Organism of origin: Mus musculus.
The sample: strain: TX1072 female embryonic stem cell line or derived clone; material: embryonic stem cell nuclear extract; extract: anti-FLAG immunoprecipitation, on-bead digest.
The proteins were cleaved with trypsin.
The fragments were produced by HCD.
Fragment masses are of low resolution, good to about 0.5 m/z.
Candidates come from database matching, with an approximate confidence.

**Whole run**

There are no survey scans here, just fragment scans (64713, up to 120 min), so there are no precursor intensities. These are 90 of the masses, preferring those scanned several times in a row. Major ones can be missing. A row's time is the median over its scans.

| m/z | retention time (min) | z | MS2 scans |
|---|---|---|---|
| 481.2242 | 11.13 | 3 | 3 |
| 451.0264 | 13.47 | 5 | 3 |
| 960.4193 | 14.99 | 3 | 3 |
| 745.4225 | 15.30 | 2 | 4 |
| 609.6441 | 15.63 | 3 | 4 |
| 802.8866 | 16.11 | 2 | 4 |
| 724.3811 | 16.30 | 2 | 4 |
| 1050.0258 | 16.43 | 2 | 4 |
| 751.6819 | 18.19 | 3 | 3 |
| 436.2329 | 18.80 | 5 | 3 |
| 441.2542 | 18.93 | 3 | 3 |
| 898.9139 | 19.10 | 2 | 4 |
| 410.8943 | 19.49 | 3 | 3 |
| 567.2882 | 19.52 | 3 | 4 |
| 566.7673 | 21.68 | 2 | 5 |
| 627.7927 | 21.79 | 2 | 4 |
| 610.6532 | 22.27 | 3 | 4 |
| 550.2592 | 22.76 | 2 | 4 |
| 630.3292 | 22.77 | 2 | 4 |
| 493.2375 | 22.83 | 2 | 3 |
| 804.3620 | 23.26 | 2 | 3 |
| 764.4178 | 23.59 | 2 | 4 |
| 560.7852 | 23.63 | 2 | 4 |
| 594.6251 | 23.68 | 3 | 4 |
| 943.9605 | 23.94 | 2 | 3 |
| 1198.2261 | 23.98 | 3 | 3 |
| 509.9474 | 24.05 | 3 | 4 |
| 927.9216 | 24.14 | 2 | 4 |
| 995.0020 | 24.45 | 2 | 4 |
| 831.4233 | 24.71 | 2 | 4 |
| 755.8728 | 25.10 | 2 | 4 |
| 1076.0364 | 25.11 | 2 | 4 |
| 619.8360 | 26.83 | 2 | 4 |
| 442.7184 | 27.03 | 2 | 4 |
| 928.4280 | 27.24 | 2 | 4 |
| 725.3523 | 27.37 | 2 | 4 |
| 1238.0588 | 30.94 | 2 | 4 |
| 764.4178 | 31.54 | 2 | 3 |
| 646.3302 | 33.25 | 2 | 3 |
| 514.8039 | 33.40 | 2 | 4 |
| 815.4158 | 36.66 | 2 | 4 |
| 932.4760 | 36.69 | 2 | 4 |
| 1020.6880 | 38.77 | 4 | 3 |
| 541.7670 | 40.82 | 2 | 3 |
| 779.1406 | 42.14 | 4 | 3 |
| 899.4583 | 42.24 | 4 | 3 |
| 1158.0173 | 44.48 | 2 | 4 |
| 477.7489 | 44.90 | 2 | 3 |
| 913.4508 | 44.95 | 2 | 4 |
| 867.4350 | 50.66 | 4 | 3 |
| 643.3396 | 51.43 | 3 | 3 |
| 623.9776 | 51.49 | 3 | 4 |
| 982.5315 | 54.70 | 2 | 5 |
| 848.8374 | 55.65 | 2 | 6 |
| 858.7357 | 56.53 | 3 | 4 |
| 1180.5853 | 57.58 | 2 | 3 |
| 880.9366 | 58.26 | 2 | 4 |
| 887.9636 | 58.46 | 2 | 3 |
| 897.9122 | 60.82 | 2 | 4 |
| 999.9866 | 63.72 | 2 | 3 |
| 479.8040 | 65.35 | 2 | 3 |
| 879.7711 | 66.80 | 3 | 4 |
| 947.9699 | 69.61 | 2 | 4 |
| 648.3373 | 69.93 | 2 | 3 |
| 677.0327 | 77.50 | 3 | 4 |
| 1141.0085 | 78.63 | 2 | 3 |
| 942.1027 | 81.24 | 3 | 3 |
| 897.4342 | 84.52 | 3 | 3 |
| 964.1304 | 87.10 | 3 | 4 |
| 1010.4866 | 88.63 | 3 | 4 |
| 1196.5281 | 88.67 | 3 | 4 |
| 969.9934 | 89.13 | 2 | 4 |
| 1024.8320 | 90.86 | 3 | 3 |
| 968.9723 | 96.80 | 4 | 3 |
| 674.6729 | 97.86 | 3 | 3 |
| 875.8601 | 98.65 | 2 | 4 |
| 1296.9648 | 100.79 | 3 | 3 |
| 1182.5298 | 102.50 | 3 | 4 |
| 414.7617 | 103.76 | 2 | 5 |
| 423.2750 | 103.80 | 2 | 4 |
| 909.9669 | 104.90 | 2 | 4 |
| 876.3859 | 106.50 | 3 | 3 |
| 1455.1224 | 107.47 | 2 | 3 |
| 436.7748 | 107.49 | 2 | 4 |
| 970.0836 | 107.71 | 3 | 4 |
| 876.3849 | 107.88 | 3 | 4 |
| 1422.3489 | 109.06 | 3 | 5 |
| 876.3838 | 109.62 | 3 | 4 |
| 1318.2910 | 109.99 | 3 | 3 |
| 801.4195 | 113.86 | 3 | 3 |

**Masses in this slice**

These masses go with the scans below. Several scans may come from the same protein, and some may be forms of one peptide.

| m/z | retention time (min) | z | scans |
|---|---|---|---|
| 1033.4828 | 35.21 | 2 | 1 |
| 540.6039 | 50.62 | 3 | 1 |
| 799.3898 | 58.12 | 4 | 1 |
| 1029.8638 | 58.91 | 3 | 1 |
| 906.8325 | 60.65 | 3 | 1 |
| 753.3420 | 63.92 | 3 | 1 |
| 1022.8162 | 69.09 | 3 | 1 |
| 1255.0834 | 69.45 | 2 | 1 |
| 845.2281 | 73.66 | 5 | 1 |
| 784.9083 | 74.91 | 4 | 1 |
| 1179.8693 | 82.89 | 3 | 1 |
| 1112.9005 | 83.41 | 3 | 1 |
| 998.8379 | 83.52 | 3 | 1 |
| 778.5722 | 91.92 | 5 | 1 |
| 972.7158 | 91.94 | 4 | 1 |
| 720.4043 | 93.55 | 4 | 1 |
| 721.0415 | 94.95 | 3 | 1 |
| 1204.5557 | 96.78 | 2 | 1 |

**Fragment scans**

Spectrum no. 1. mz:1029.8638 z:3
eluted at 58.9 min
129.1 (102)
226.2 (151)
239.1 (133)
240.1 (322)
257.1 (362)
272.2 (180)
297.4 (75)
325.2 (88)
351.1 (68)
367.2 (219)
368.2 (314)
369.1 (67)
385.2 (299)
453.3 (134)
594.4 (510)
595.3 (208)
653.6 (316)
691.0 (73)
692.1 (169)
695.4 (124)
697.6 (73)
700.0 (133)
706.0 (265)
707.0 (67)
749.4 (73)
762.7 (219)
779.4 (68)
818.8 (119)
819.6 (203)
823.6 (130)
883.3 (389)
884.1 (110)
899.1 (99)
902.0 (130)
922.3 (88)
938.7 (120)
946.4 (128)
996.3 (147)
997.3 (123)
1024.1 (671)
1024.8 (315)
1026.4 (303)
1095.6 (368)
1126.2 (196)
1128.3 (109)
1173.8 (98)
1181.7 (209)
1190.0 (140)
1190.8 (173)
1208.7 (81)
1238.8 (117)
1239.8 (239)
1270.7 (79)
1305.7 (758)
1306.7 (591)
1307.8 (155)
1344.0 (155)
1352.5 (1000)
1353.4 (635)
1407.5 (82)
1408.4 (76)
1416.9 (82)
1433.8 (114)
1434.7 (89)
Interpreted peaks:
272.2 → y2 +PR
594.4 → y5 +PPQ
695.4 → y6 +T
823.6 → y7 +Q
1095.6 → y10 +GSQ
1208.7 → y11 +I
1305.7 → y12 +P
653.6 → y12 2+
1433.8 → y13 +Q
899.1 → y16 2+ +HLL
1126.2 → y19 2+ +YYQ
1190.0 → y20 2+ +Q
1239.8 → y21 2+ +V
1352.5 → y23 2+ +PQ
902.0 → y23 3+
257.1 → b2 +QQ
385.2 → b3 +Q
239.1 → b2-H2O
240.1 → b2-NH3
367.2 → b3-H2O
368.2 → b3-NH3
1238.8 → b21-H2O 2+
1024.1 → precursor-H2O 3+
369.1 → b3-NH3 M+1
595.3 → y5 M+1
1306.7 → y12 M+1
1434.7 → y13 M+1
Sequences that fit:
1) QQQPQVQYYQHLLQPIGSQQTPPQPR - 99%
From: Granule associated Rac and RHOG effector 1 (Garre1, Q8C5X1)

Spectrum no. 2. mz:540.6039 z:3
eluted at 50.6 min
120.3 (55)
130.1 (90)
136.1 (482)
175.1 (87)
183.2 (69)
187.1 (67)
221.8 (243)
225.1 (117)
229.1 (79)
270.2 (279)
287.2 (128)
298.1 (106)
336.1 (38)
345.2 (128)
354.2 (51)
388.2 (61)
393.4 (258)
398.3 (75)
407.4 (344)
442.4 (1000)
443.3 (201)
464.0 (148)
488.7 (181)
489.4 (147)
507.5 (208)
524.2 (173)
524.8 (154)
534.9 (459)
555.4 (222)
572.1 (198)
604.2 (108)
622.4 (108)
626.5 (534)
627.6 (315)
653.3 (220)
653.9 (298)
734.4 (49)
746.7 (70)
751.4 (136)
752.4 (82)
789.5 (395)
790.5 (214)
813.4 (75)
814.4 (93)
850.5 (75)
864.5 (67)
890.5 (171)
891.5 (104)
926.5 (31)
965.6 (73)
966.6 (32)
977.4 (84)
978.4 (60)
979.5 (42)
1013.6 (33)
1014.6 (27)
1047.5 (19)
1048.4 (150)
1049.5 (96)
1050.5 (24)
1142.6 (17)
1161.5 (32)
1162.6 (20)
Interpreted peaks:
175.1 → y1 +R
345.2 → y3 +LG
442.4 → y4 +P
221.8 → y4 2+
555.4 → y5 +L
626.5 → y6 +A
789.5 → y7 +Y
926.5 → y8 +H
464.0 → y8 2+
1013.6 → y9 +S
507.5 → y9 2+
1142.6 → y10 +E
572.1 → y10 2+
653.3 → y11 2+ +Y
746.7 → y12 2+ +W
298.1 → b2-NH3
813.4 → b6-H2O
407.4 → b6-H2O 2+
488.7 → b7-H2O 2+
1047.5 → b8-H2O
524.2 → b8-H2O 2+
1161.5 → b9-NH3
287.2 → a2
534.9 → precursor-H2O 3+
136.1 → Imm-Y
443.3 → y4 M+1
790.5 → y7 M+1
1162.6 → b9-NH3 M+1
Sequences that fit:
1) QWYESHYALPLGR - 99%
From: Small ribosomal subunit protein eS8 (Rps8, P62242)

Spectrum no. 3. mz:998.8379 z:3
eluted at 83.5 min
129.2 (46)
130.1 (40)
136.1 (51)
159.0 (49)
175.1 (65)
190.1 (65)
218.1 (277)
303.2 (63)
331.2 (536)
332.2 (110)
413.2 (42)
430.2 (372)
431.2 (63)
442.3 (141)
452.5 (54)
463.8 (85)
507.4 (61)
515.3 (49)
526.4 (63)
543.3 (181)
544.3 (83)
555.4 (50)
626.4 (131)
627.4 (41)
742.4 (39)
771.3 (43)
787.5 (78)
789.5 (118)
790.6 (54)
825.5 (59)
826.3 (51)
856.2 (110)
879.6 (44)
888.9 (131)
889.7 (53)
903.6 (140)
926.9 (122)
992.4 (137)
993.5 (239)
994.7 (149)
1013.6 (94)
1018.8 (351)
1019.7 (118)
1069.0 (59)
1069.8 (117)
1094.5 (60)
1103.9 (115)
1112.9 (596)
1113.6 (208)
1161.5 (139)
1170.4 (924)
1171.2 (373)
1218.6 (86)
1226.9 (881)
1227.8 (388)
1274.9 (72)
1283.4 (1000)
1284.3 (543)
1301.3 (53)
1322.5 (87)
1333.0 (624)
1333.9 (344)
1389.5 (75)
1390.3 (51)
Compared with scan 2, this peptide measures about 1374.70 Da heavier. Recurring here: scan 2's y1, y4, y5, y6, y7, y8 2+, y9 and y9 2+.
Interpreted peaks:
175.1 → y1 +R
442.3 → y4 +PLG
555.4 → y5 +L
626.4 → y6 +A
789.5 → y7 +Y
463.8 → y8 2+ +H
1013.6 → y9 +S
507.4 → y9 2+
1018.8 → y16 2+
1069.0 → y17 2+ +T
1112.9 → y18 2+ +S
742.4 → y18 3+
1170.4 → y19 2+ +D
1226.9 → y20 2+ +I
1283.4 → y21 2+ +L
856.2 → y21 3+
1333.0 → y22 2+ +V
1389.5 → y23 2+ +I
218.1 → b2 +NC
331.2 → b3 +I
430.2 → b4 +V
543.3 → b5 +L
879.6 → y14-H2O 2+
413.2 → b4-NH3
526.4 → b5-NH3
1094.5 → b18-H2O 2+
190.1 → a2
303.2 → a3
515.3 → a5
888.9 → y22 3+ or y14 2+
926.9 → b15 2+ or y23 3+
1103.9 → b18 2+ or y18-H2O 2+
136.1 → Imm-Y
159.0 → Imm-W
431.2 → b4 M+1
544.3 → b5 M+1
627.4 → y6 M+1
790.6 → y7 M+1
Sequences that fit:
1) NCIVLIDSTPYRQWYESHYALPLGR - 99%
From: Small ribosomal subunit protein eS8 (Rps8, P62242)

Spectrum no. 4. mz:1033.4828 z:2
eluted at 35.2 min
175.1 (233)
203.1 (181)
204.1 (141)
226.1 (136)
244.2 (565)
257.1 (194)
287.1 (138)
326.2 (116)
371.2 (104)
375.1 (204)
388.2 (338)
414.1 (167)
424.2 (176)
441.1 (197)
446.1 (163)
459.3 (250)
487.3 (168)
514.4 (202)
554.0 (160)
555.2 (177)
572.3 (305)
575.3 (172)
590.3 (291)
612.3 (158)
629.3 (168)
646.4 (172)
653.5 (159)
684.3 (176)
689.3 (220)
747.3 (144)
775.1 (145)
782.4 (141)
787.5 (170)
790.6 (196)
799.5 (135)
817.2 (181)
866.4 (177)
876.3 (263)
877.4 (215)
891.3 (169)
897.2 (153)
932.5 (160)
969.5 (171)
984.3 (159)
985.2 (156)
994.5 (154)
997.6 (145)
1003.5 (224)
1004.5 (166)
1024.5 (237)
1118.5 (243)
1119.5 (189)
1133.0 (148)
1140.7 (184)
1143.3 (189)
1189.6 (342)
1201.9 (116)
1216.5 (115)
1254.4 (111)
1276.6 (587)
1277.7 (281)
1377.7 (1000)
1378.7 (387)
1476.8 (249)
Interpreted peaks:
244.2 → y2 +PK
375.1 → y3 +M
446.1 → y4 +A
575.3 → y5 +E
646.4 → y6 +A
747.3 → y7 +T
876.3 → y8 +E
1004.5 → y9 +Q
1118.5 → y10 +N
1189.6 → y11 +A
1276.6 → y12 +S
1377.7 → y13 +T
1476.8 → y14 +V
932.5 → y18 2+
203.1 → b2 +TT
388.2 → b4 +GQ
459.3 → b5 +A
590.3 → b6 +M
689.3 → b7 +V
226.1 → y2-H2O
629.3 → y6-NH3
371.2 → b4-NH3
441.1 → b5-H2O
572.3 → b6-H2O
175.1 → a2
1024.5 → precursor-H2O 2+
1119.5 → y10 M+1
1277.7 → y12 M+1
1378.7 → y13 M+1
Sequences that fit:
1) TTGQAMVTSANQETAEAMPK - 99%
From: Zinc finger protein GLI2 (Gli2, Q0VGT2)

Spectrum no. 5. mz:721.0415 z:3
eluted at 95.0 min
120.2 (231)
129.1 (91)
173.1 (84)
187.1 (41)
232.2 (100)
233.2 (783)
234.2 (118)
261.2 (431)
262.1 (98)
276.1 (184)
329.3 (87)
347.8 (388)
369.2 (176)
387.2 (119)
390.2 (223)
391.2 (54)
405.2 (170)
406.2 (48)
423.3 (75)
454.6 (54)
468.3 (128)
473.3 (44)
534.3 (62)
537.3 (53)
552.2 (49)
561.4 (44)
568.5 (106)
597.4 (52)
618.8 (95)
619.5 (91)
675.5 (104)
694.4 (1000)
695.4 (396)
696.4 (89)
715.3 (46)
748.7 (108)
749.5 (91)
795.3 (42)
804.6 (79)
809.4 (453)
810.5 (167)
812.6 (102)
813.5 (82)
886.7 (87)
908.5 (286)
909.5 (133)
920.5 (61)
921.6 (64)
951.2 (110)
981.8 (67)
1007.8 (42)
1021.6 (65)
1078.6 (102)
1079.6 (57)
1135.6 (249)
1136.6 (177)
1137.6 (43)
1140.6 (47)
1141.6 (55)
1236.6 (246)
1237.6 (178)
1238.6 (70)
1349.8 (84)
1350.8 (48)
Interpreted peaks:
232.2 → y2 +GR
369.2 → y3 +H
468.3 → y4 +V
597.4 → y5 +E
694.4 → y6 +P
347.8 → y6 2+
809.4 → y7 +D
405.2 → y7 2+
908.5 → y8 +V
1021.6 → y9 +L
1078.6 → y10 +G
1135.6 → y11 +G
568.5 → y11 2+
1236.6 → y12 +T
618.8 → y12 2+
1349.8 → y13 +L
675.5 → y13 2+
748.7 → y14 2+ +F
886.7 → y16 2+ +FQ
951.2 → y17 2+ +E
1007.8 → y18 2+ +L
261.2 → b2 +FL
390.2 → b3 +E
537.3 → b4 +F
1140.6 → b10
795.3 → b6-NH3
233.2 → a2
715.3 → precursor-H2O 3+
391.2 → b3 M+1
695.4 → y6 M+1
810.5 → y7 M+1
909.5 → y8 M+1
1079.6 → y10 M+1
1136.6 → y11 M+1
1237.6 → y12 M+1
1350.8 → y13 M+1
Sequences that fit:
1) FLEFQFLTGGLVDPEVHGR - 99%
From: Desmoplakin (Dsp, E9Q557)

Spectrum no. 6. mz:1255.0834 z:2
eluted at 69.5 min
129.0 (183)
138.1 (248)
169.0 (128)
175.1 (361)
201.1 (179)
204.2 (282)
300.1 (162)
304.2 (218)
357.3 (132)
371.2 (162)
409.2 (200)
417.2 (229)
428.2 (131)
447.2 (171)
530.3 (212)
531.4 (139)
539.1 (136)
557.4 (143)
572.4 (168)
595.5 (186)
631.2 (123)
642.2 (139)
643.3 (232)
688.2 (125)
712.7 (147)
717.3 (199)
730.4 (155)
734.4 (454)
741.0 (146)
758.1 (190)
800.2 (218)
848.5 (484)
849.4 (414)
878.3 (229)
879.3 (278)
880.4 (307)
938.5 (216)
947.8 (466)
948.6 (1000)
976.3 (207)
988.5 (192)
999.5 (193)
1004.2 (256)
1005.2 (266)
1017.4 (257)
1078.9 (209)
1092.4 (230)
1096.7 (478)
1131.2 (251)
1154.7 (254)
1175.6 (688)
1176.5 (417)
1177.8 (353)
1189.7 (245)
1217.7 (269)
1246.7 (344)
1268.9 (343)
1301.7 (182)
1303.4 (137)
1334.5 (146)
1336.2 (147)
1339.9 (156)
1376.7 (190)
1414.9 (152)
Interpreted peaks:
304.2 → y2 +ER
417.2 → y3 +L
530.3 → y4 +L
734.4 → y6 +GF
848.5 → y7 +N
1175.6 → y10 +PMV
1376.7 → y12 +SN
1096.7 → y20 2+
717.3 → b7
1334.5 → b13
300.1 → b3-H2O
175.1 → y1 or a2
1176.5 → y10 M+1
Sequences that fit:
1) TTDPSQSSQNSSNPMVNGFLLER - 99%
From: Granule associated Rac and RHOG effector 1 (Garre1, Q8C5X1)

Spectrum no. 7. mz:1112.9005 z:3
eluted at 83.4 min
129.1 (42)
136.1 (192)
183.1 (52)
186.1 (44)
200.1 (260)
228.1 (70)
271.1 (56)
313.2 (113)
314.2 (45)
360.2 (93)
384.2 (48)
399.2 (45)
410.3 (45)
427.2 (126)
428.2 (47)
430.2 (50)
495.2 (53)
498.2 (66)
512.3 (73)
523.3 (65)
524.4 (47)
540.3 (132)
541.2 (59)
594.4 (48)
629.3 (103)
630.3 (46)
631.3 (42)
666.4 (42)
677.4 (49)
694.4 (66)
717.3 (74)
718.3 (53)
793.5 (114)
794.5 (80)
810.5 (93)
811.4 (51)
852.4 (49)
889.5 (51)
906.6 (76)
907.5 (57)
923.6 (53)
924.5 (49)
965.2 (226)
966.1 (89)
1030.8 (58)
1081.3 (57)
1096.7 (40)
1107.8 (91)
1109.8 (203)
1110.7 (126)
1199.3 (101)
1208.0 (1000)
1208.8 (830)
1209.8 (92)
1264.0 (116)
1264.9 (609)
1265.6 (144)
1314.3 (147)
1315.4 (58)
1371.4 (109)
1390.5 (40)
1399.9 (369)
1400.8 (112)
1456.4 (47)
Interpreted peaks: no ion series assigned
Sequences that fit: none found

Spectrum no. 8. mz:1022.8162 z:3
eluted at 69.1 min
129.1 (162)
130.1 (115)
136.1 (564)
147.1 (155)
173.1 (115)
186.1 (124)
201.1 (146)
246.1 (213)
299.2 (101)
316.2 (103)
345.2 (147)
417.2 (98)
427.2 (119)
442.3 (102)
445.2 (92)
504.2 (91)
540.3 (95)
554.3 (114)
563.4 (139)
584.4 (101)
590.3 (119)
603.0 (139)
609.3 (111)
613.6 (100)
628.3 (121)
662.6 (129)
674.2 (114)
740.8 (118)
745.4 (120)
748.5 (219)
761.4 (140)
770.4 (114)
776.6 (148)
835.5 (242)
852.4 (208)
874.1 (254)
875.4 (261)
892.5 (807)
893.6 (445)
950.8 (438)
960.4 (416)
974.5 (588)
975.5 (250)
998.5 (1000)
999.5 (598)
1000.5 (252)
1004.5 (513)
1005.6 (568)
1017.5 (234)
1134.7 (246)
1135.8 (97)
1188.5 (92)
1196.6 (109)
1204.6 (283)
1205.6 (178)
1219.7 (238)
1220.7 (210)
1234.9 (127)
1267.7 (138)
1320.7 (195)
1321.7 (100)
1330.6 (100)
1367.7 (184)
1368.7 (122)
Interpreted peaks:
147.1 → y1 +K
246.1 → y2 +V
345.2 → y3 +V
563.4 → y5 +FA
748.5 → y7 +GQ
835.5 → y8 +S
892.5 → y9 +G
1005.6 → y10 +L
1134.7 → y11 +E
1320.7 → y13 +GE
201.1 → b2 +TV
761.4 → b6
875.4 → b7 +N
974.5 → b8 +V
1204.6 → b10 +DD
603.0 → b10 2+
1367.7 → b11 +Y
874.1 → b14 2+ +YDT
1188.5 → b21 2+
129.1 → y1-H2O
173.1 → a2 or y3 2+
136.1 → Imm-Y
893.6 → y9 M+1
975.5 → b8 M+1
1135.8 → y11 M+1
1205.6 → b10 M+1
1321.7 → y13 M+1
1368.7 → b11 M+1
Sequences that fit:
1) TVFRQENVDDYYDTGEELGSGQFAVVK - 99%
From: Death-associated protein kinase 1 (Dapk1, Q80YE7)

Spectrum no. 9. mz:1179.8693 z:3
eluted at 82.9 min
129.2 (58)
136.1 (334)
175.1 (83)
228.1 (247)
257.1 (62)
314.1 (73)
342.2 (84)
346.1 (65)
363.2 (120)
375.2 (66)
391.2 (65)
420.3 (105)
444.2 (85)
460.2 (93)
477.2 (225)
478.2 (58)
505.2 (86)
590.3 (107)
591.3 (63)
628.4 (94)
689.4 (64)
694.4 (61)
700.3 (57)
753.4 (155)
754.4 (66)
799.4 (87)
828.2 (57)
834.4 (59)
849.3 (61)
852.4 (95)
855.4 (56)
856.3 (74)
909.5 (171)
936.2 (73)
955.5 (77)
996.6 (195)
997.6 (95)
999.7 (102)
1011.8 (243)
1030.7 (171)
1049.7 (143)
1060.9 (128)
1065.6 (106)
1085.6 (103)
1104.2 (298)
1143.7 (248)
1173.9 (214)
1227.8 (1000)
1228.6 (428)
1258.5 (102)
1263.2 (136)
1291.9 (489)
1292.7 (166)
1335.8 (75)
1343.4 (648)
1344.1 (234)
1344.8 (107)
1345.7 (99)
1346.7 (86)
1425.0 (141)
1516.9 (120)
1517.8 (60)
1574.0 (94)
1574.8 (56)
Interpreted peaks: no ion series assigned
Sequences that fit: unknown

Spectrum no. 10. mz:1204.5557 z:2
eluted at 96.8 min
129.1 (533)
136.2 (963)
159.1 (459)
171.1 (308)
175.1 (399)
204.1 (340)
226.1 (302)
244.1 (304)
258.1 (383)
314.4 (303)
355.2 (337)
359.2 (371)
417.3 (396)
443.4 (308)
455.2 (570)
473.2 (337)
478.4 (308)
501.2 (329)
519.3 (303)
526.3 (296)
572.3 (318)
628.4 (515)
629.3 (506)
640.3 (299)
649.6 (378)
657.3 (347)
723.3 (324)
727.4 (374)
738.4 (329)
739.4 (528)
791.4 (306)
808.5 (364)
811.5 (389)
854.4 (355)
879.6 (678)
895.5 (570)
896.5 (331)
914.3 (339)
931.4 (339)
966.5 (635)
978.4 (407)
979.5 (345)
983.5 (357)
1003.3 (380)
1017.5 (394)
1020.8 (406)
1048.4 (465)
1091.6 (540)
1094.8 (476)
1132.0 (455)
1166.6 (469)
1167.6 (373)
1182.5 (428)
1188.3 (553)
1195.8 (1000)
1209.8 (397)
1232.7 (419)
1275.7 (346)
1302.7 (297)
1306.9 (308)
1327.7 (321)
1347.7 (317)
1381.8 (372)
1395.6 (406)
Interpreted peaks:
175.1 → y1 +R
727.4 → y5
1003.3 → y7 +FE
1395.6 → y10 +NYD
258.1 → b2 +QE
359.2 → b3 +T
657.3 → b6 +LAN
914.3 → b9 +VSA
455.2 → b4-NH3
526.3 → b5-NH3
640.3 → b6-NH3
738.4 → b7-H2O
1195.8 → precursor-H2O 2+
136.2 → Imm-Y
Sequences that fit:
1) QETLANVSAVNYDFEEEFFR - 90%
From: Death-associated protein kinase 1 (Dapk1, Q80YE7)

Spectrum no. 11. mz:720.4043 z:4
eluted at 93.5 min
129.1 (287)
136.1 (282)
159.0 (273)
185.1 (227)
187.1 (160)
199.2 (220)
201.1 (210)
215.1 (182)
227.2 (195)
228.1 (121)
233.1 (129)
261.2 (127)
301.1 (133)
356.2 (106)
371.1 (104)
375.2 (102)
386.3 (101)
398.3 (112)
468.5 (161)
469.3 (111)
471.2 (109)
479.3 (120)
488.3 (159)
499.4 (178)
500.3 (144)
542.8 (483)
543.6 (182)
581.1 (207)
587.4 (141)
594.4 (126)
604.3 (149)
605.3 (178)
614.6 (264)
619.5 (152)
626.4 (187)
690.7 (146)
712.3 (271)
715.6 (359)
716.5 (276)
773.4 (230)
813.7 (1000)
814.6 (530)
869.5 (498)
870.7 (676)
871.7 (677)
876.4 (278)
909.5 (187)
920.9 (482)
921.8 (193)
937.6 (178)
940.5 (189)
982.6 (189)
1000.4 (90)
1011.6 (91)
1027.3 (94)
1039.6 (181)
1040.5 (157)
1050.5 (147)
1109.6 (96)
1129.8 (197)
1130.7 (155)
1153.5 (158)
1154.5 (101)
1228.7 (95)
Interpreted peaks:
869.5 → y8
982.6 → y9 +L
1129.8 → y10 +F
1228.7 → y11 +V
813.7 → y15 2+
542.8 → y15 3+
870.7 → y16 2+ +D
920.9 → y17 2+ +V
1027.3 → y20 2+ +GGV
227.2 → b2 +LL
356.2 → b3 +E
940.5 → b10
1039.6 → b11 +V
773.4 → b16-H2O 2+
199.2 → a2
1011.6 → a11
1130.7 → y10 M+1
Sequences that fit:
1) LLEAQLASGGVVDPVNSVFLPKDVALAR - 90%
From: Desmoplakin (Dsp, E9Q557)

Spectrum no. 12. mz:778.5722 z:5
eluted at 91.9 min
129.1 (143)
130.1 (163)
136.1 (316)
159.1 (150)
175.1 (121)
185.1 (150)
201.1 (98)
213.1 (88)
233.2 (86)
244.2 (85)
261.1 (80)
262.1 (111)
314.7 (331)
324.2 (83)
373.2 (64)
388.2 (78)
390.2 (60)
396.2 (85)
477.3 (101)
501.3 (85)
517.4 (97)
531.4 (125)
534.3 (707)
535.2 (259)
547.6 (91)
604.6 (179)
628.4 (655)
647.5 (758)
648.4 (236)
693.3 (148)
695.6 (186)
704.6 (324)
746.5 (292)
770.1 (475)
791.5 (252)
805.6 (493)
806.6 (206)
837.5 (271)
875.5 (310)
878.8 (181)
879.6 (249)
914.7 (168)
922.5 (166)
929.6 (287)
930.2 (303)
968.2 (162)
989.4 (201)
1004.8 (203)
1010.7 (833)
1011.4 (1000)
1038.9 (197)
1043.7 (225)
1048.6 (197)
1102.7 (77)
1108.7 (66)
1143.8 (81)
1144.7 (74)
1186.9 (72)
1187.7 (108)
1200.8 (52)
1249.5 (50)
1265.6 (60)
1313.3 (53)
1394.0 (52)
Interpreted peaks:
262.1 → y2 +DK
390.2 → y3 +Q
477.3 → y4 +S
534.3 → y5 +G
647.5 → y6 +L
324.2 → y6 2+
746.5 → y7 +V
1102.7 → y10 +WGL
1265.6 → y11 +Y
879.6 → b16 2+
1187.7 → b22 2+
875.5 → b24 3+ +HL
1394.0 → b25 2+ +Y
930.2 → b25 3+
129.1 → y1-H2O
130.1 → y1-NH3
244.2 → y2-H2O
373.2 → y3-NH3
517.4 → y5-NH3
929.6 → a9
136.1 → Imm-Y
535.2 → y5 M+1
648.4 → y6 M+1
Sequences that fit:
1) ASEDLRN(deam)VAHNSLMAM(ox)AEETGEHLYWGLVLGSQDK - 40%
2) ASEDLRNVAHN(deam)SLMAM(ox)AEETGEHLYWGLVLGSQDK - 30%
3) ASEDLRNVAHNSLMAM(ox)AEETGEHLYWGLVLGSQDK as its M+1 isotope - 15%
Deamidation and a 13C precursor both add about 1 Da.
From: Complement C4-B (C4b, P01029)

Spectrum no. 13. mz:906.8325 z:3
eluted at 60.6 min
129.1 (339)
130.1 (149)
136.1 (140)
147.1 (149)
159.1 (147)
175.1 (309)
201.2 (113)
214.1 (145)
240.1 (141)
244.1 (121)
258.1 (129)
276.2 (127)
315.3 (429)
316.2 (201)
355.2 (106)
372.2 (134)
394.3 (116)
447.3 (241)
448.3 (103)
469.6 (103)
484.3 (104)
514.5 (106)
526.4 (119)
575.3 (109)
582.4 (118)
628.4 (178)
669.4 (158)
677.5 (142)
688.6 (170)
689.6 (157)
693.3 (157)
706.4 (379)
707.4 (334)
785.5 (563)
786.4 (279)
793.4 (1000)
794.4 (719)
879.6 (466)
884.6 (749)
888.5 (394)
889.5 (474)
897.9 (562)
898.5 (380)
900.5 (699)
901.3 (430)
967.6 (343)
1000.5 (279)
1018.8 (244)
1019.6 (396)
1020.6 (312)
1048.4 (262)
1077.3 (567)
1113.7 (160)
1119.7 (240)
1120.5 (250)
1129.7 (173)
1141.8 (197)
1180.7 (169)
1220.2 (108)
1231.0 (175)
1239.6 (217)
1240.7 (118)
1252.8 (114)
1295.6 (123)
Interpreted peaks:
175.1 → y1 +R
526.4 → y9 2+
1180.7 → y10 +E
1231.0 → y21 2+
1295.6 → y22 2+ +E
258.1 → b2 +KE
315.3 → b5 2+ +IEE
677.5 → b11 2+
240.1 → b2-H2O
900.5 → precursor-H2O 3+
Sequences that fit:
1) KEIEELKQELILAEIHNGVEQVR as its M+1 isotope - 25%
2) QM(ox)AKIQKLEESLLATENVISSLEK - 10%
More than one peptide fits the precursor and some of the fragments.
From: Aminoacyl tRNA synthase complex-interacting multifunctional protein 1 (Aimp1, P31230), if the peptide is right

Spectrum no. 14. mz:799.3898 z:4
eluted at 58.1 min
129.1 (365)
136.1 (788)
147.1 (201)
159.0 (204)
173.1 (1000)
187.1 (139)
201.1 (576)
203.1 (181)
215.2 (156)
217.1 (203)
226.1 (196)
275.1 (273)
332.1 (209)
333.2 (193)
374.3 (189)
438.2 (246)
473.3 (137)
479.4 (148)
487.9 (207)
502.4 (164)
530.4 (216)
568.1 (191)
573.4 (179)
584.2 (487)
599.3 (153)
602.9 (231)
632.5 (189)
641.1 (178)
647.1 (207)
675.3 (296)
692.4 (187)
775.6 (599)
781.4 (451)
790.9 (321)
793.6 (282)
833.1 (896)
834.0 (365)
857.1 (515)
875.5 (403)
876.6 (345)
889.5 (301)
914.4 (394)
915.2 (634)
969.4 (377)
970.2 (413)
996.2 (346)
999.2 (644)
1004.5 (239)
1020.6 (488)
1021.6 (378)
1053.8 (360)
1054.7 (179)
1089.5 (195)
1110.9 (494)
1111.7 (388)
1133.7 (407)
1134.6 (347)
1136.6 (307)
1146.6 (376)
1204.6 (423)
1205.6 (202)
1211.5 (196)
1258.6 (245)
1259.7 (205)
Compared with scan 8, this peptide measures about 128.10 Da heavier. The peaks in common include that scan's b2, b7, b10, b10 2+ and y1. Moved by the same mass: scan 8's y2 to 374.3 (y3 here), y3 to 473.3 (y4 here), y7 to 876.6 (y8 here), y9 to 1020.6 (y10 here), y10 to 1133.7 (y11 here).
Interpreted peaks:
147.1 → y1 +K
275.1 → y2 +K
374.3 → y3 +V
473.3 → y4 +V
876.6 → y8
1020.6 → y10 +GS
1133.7 → y11 +L
775.6 → y15 2+
833.1 → y16 2+ +D
914.4 → y17 2+ +Y
996.2 → y18 2+ +Y
1053.8 → y19 2+ +D
1110.9 → y20 2+ +D
999.2 → y26 3+
201.1 → b2 +TV
875.5 → b7
438.2 → b7 2+
487.9 → b8 2+ +V
1089.5 → b9 +D
1204.6 → b10 +D
602.9 → b10 2+
129.1 → y1-H2O
173.1 → a2
136.1 → Imm-Y
1021.6 → y10 M+1
1134.6 → y11 M+1
1205.6 → b10 M+1
Sequences that fit:
1) TVFRQENVDDYYDTGEELGSGQFAVVKK - 99%
From: Death-associated protein kinase 1 (Dapk1, Q80YE7)

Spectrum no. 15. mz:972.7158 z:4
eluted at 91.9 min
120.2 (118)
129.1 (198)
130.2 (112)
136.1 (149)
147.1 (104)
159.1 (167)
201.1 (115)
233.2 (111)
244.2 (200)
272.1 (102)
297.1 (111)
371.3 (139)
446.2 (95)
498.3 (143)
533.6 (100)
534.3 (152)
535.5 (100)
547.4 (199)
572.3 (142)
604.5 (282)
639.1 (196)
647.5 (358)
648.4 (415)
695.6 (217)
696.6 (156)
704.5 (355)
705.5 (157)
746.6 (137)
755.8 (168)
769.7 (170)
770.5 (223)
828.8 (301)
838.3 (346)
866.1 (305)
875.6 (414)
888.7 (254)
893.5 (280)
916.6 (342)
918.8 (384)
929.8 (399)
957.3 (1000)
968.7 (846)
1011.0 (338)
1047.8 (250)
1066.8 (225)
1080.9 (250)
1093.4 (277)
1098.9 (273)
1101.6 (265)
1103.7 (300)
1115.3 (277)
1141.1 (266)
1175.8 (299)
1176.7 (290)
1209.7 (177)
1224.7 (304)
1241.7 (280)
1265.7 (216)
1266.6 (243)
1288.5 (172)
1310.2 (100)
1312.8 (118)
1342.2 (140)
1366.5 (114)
Interpreted peaks:
147.1 → y1 +K
534.3 → y5
647.5 → y6 +L
746.6 → y7 +V
916.6 → y9 +GL
1265.7 → y11 +YW
1066.8 → y19 2+
1175.8 → y21 2+ +AM(ox)
547.4 → b10 2+
604.5 → b11 2+ +N
704.5 → b13 2+ +SL
929.8 → b25 3+
1209.7 → b33 3+
129.1 → y1-H2O
244.2 → y2-H2O
498.3 → b5-H2O
968.7 → precursor-H2O 4+
136.1 → Imm-Y
Sequences that fit:
1) ASEDLRNVAHNSLMAM(ox)AEETGEHLYWGLVLGSQDK - 80%
2) ASEDLRNVAHNSLM(ox)AMAEETGEHLYWGLVLGSQDK - 10%
Same sequence; the site is what is uncertain.
From: Complement C4-B (C4b, P01029)

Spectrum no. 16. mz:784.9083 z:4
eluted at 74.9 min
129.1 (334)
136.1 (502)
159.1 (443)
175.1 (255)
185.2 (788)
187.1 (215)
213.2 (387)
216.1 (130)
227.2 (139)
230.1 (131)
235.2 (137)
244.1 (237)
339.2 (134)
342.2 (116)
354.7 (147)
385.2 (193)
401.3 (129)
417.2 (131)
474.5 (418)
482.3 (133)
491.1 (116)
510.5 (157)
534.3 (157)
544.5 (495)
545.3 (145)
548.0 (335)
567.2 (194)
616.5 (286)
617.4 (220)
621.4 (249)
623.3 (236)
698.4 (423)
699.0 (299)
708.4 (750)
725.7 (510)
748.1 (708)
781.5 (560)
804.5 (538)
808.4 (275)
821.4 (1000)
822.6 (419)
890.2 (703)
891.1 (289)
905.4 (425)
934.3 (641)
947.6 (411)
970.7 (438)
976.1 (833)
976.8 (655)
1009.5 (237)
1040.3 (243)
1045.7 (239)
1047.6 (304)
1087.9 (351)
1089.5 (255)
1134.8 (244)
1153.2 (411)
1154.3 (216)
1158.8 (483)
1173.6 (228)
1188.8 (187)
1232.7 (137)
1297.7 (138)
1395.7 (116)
Interpreted peaks:
175.1 → y1 +R
401.3 → y3 +LL
616.5 → y5 +SQ
804.5 → y7 +TS
1297.7 → y11
621.4 → y15 3+
1158.8 → y19 2+
385.2 → b3 +RVE
482.3 → b4 +P
708.4 → b6 +PE
354.7 → b6 2+
821.4 → b7 +L
129.1 → a1
1045.7 → y17 2+ or b17 2+
1047.6 → y9 or b9
136.1 → Imm-Y
159.1 → Imm-W
822.6 → b7 M+1
Sequences that fit:
1) RVEPPELPEDLKHWISYNETSSQLLR - 90%
From: Protein THEM6 (Them6, Q80ZW2)

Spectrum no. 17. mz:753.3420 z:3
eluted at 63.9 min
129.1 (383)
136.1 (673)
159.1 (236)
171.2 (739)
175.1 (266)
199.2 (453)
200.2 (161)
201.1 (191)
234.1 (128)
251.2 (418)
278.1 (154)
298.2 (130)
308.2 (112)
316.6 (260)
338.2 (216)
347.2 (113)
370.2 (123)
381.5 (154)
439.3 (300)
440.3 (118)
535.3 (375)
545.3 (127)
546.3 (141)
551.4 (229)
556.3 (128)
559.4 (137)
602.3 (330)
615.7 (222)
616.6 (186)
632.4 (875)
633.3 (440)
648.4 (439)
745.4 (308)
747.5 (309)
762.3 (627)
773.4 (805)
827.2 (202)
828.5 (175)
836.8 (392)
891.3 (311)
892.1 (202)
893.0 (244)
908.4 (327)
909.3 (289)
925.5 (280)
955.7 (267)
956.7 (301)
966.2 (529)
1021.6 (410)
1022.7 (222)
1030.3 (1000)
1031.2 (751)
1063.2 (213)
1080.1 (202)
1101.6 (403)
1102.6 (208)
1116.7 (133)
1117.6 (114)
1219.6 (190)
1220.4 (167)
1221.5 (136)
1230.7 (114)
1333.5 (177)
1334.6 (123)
Interpreted peaks: no ion series assigned
Sequences that fit: unknown

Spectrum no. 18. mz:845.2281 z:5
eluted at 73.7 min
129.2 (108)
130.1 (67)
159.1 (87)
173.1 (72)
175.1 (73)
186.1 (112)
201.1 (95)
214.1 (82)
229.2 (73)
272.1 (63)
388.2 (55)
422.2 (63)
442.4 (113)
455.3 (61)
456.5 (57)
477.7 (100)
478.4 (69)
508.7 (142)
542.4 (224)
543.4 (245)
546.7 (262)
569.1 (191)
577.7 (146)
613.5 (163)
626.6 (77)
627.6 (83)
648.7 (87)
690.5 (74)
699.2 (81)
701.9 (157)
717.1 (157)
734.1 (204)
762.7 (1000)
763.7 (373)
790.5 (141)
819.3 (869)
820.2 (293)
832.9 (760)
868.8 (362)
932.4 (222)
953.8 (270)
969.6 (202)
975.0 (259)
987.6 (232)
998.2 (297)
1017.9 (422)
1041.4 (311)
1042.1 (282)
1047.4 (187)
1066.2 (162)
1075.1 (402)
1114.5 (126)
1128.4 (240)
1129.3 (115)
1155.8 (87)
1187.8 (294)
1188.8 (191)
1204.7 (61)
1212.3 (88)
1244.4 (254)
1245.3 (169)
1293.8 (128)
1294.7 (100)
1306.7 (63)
Interpreted peaks:
175.1 → y1 +R
272.1 → y2 +P
455.3 → y8 2+
569.1 → y10 2+ +KV
626.6 → y11 2+ +D
690.5 → y12 2+ +Q
734.1 → y13 2+ +S
762.7 → y14 2+ +G
819.3 → y15 2+ +L
868.8 → y16 2+ +V
953.8 → y18 2+ +GL
1128.4 → y20 2+ +YW
790.5 → y21 3+ +L
1017.9 → y27 3+
1041.4 → y28 3+ +A
214.1 → b2 +NV
422.2 → b4 +AH
442.4 → b8 2+
477.7 → b9 2+ +A
1066.2 → b19 2+
1187.8 → b21 2+ +WG
1293.8 → b23 2+ +LV
186.1 → a2
1244.4 → b22 2+ or y22-H2O 2+
159.1 → Imm-W
Sequences that fit:
1) NVAHNSLM(ox)AM(ox)AEETGEHLYWGLVLGSQDKVVLRPTAPR - 98%
From: Complement C4-B (C4b, P01029)

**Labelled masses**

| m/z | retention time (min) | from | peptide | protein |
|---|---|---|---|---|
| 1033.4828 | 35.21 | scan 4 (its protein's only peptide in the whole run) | TTGQAMVTSANQETAEAMPK | Gli2 (rests on one peptide) |
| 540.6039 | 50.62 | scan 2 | QWYESHYALPLGR | Rps8 |
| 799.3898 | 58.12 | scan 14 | TVFRQENVDDYYDTGEELGSGQFAVVKK | Dapk1 |
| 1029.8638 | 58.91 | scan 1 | QQQPQVQYYQHLLQPIGSQQTPPQPR | Garre1 |
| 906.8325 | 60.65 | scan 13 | KEIEELKQELILAEIHNGVEQVR as its M+1 isotope (only a guess) | Aimp1, if the peptide is right |
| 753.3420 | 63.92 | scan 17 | no label | - |
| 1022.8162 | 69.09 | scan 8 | TVFRQENVDDYYDTGEELGSGQFAVVK | Dapk1 |
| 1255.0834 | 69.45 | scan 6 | TTDPSQSSQNSSNPMVNGFLLER | Garre1 |
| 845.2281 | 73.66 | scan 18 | NVAHNSLM(ox)AM(ox)AEETGEHLYWGLVLGSQDKVVLRPTAPR | C4b |
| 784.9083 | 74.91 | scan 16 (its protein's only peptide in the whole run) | RVEPPELPEDLKHWISYNETSSQLLR | Them6 (rests on one peptide) |
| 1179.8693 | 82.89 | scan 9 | no label | - |
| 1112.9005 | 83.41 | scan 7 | no label | - |
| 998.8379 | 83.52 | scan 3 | NCIVLIDSTPYRQWYESHYALPLGR | Rps8 |
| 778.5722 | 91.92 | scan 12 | ASEDLRN(deam)VAHNSLMAM(ox)AEETGEHLYWGLVLGSQDK (uncertain) | C4b |
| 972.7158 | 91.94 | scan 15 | ASEDLRNVAHNSLMAM(ox)AEETGEHLYWGLVLGSQDK (site uncertain) | C4b |
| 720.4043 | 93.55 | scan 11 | LLEAQLASGGVVDPVNSVFLPKDVALAR | Dsp |
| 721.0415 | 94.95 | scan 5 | FLEFQFLTGGLVDPEVHGR | Dsp |
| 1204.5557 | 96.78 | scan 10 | QETLANVSAVNYDFEEEFFR | Dapk1 |

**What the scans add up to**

- Scans 1 and 6: 2 peptides of Granule associated Rac and RHOG effector 1 (Garre1, Q8C5X1). These scans cover residues 589-611 and 715-740 of its 1059 residues.
- Scans 2 and 3: 2 peptides of Small ribosomal subunit protein eS8 (Rps8, P62242). These scans cover residues 99-123 of its 208 residues.
- Scans 5 and 11: 2 peptides of Desmoplakin (Dsp, E9Q557). These scans cover residues 2136-2163 and 2738-2756 of its 2883 residues.
- Scans 8, 10 and 14: 3 peptides of Death-associated protein kinase 1 (Dapk1, Q80YE7). These scans cover residues 2-29 and 223-242 of its 1442 residues.
- Scans 12, 15 and 18: 2 peptides of Complement C4-B (C4b, P01029). These scans cover residues 1201-1244 of its 1738 residues.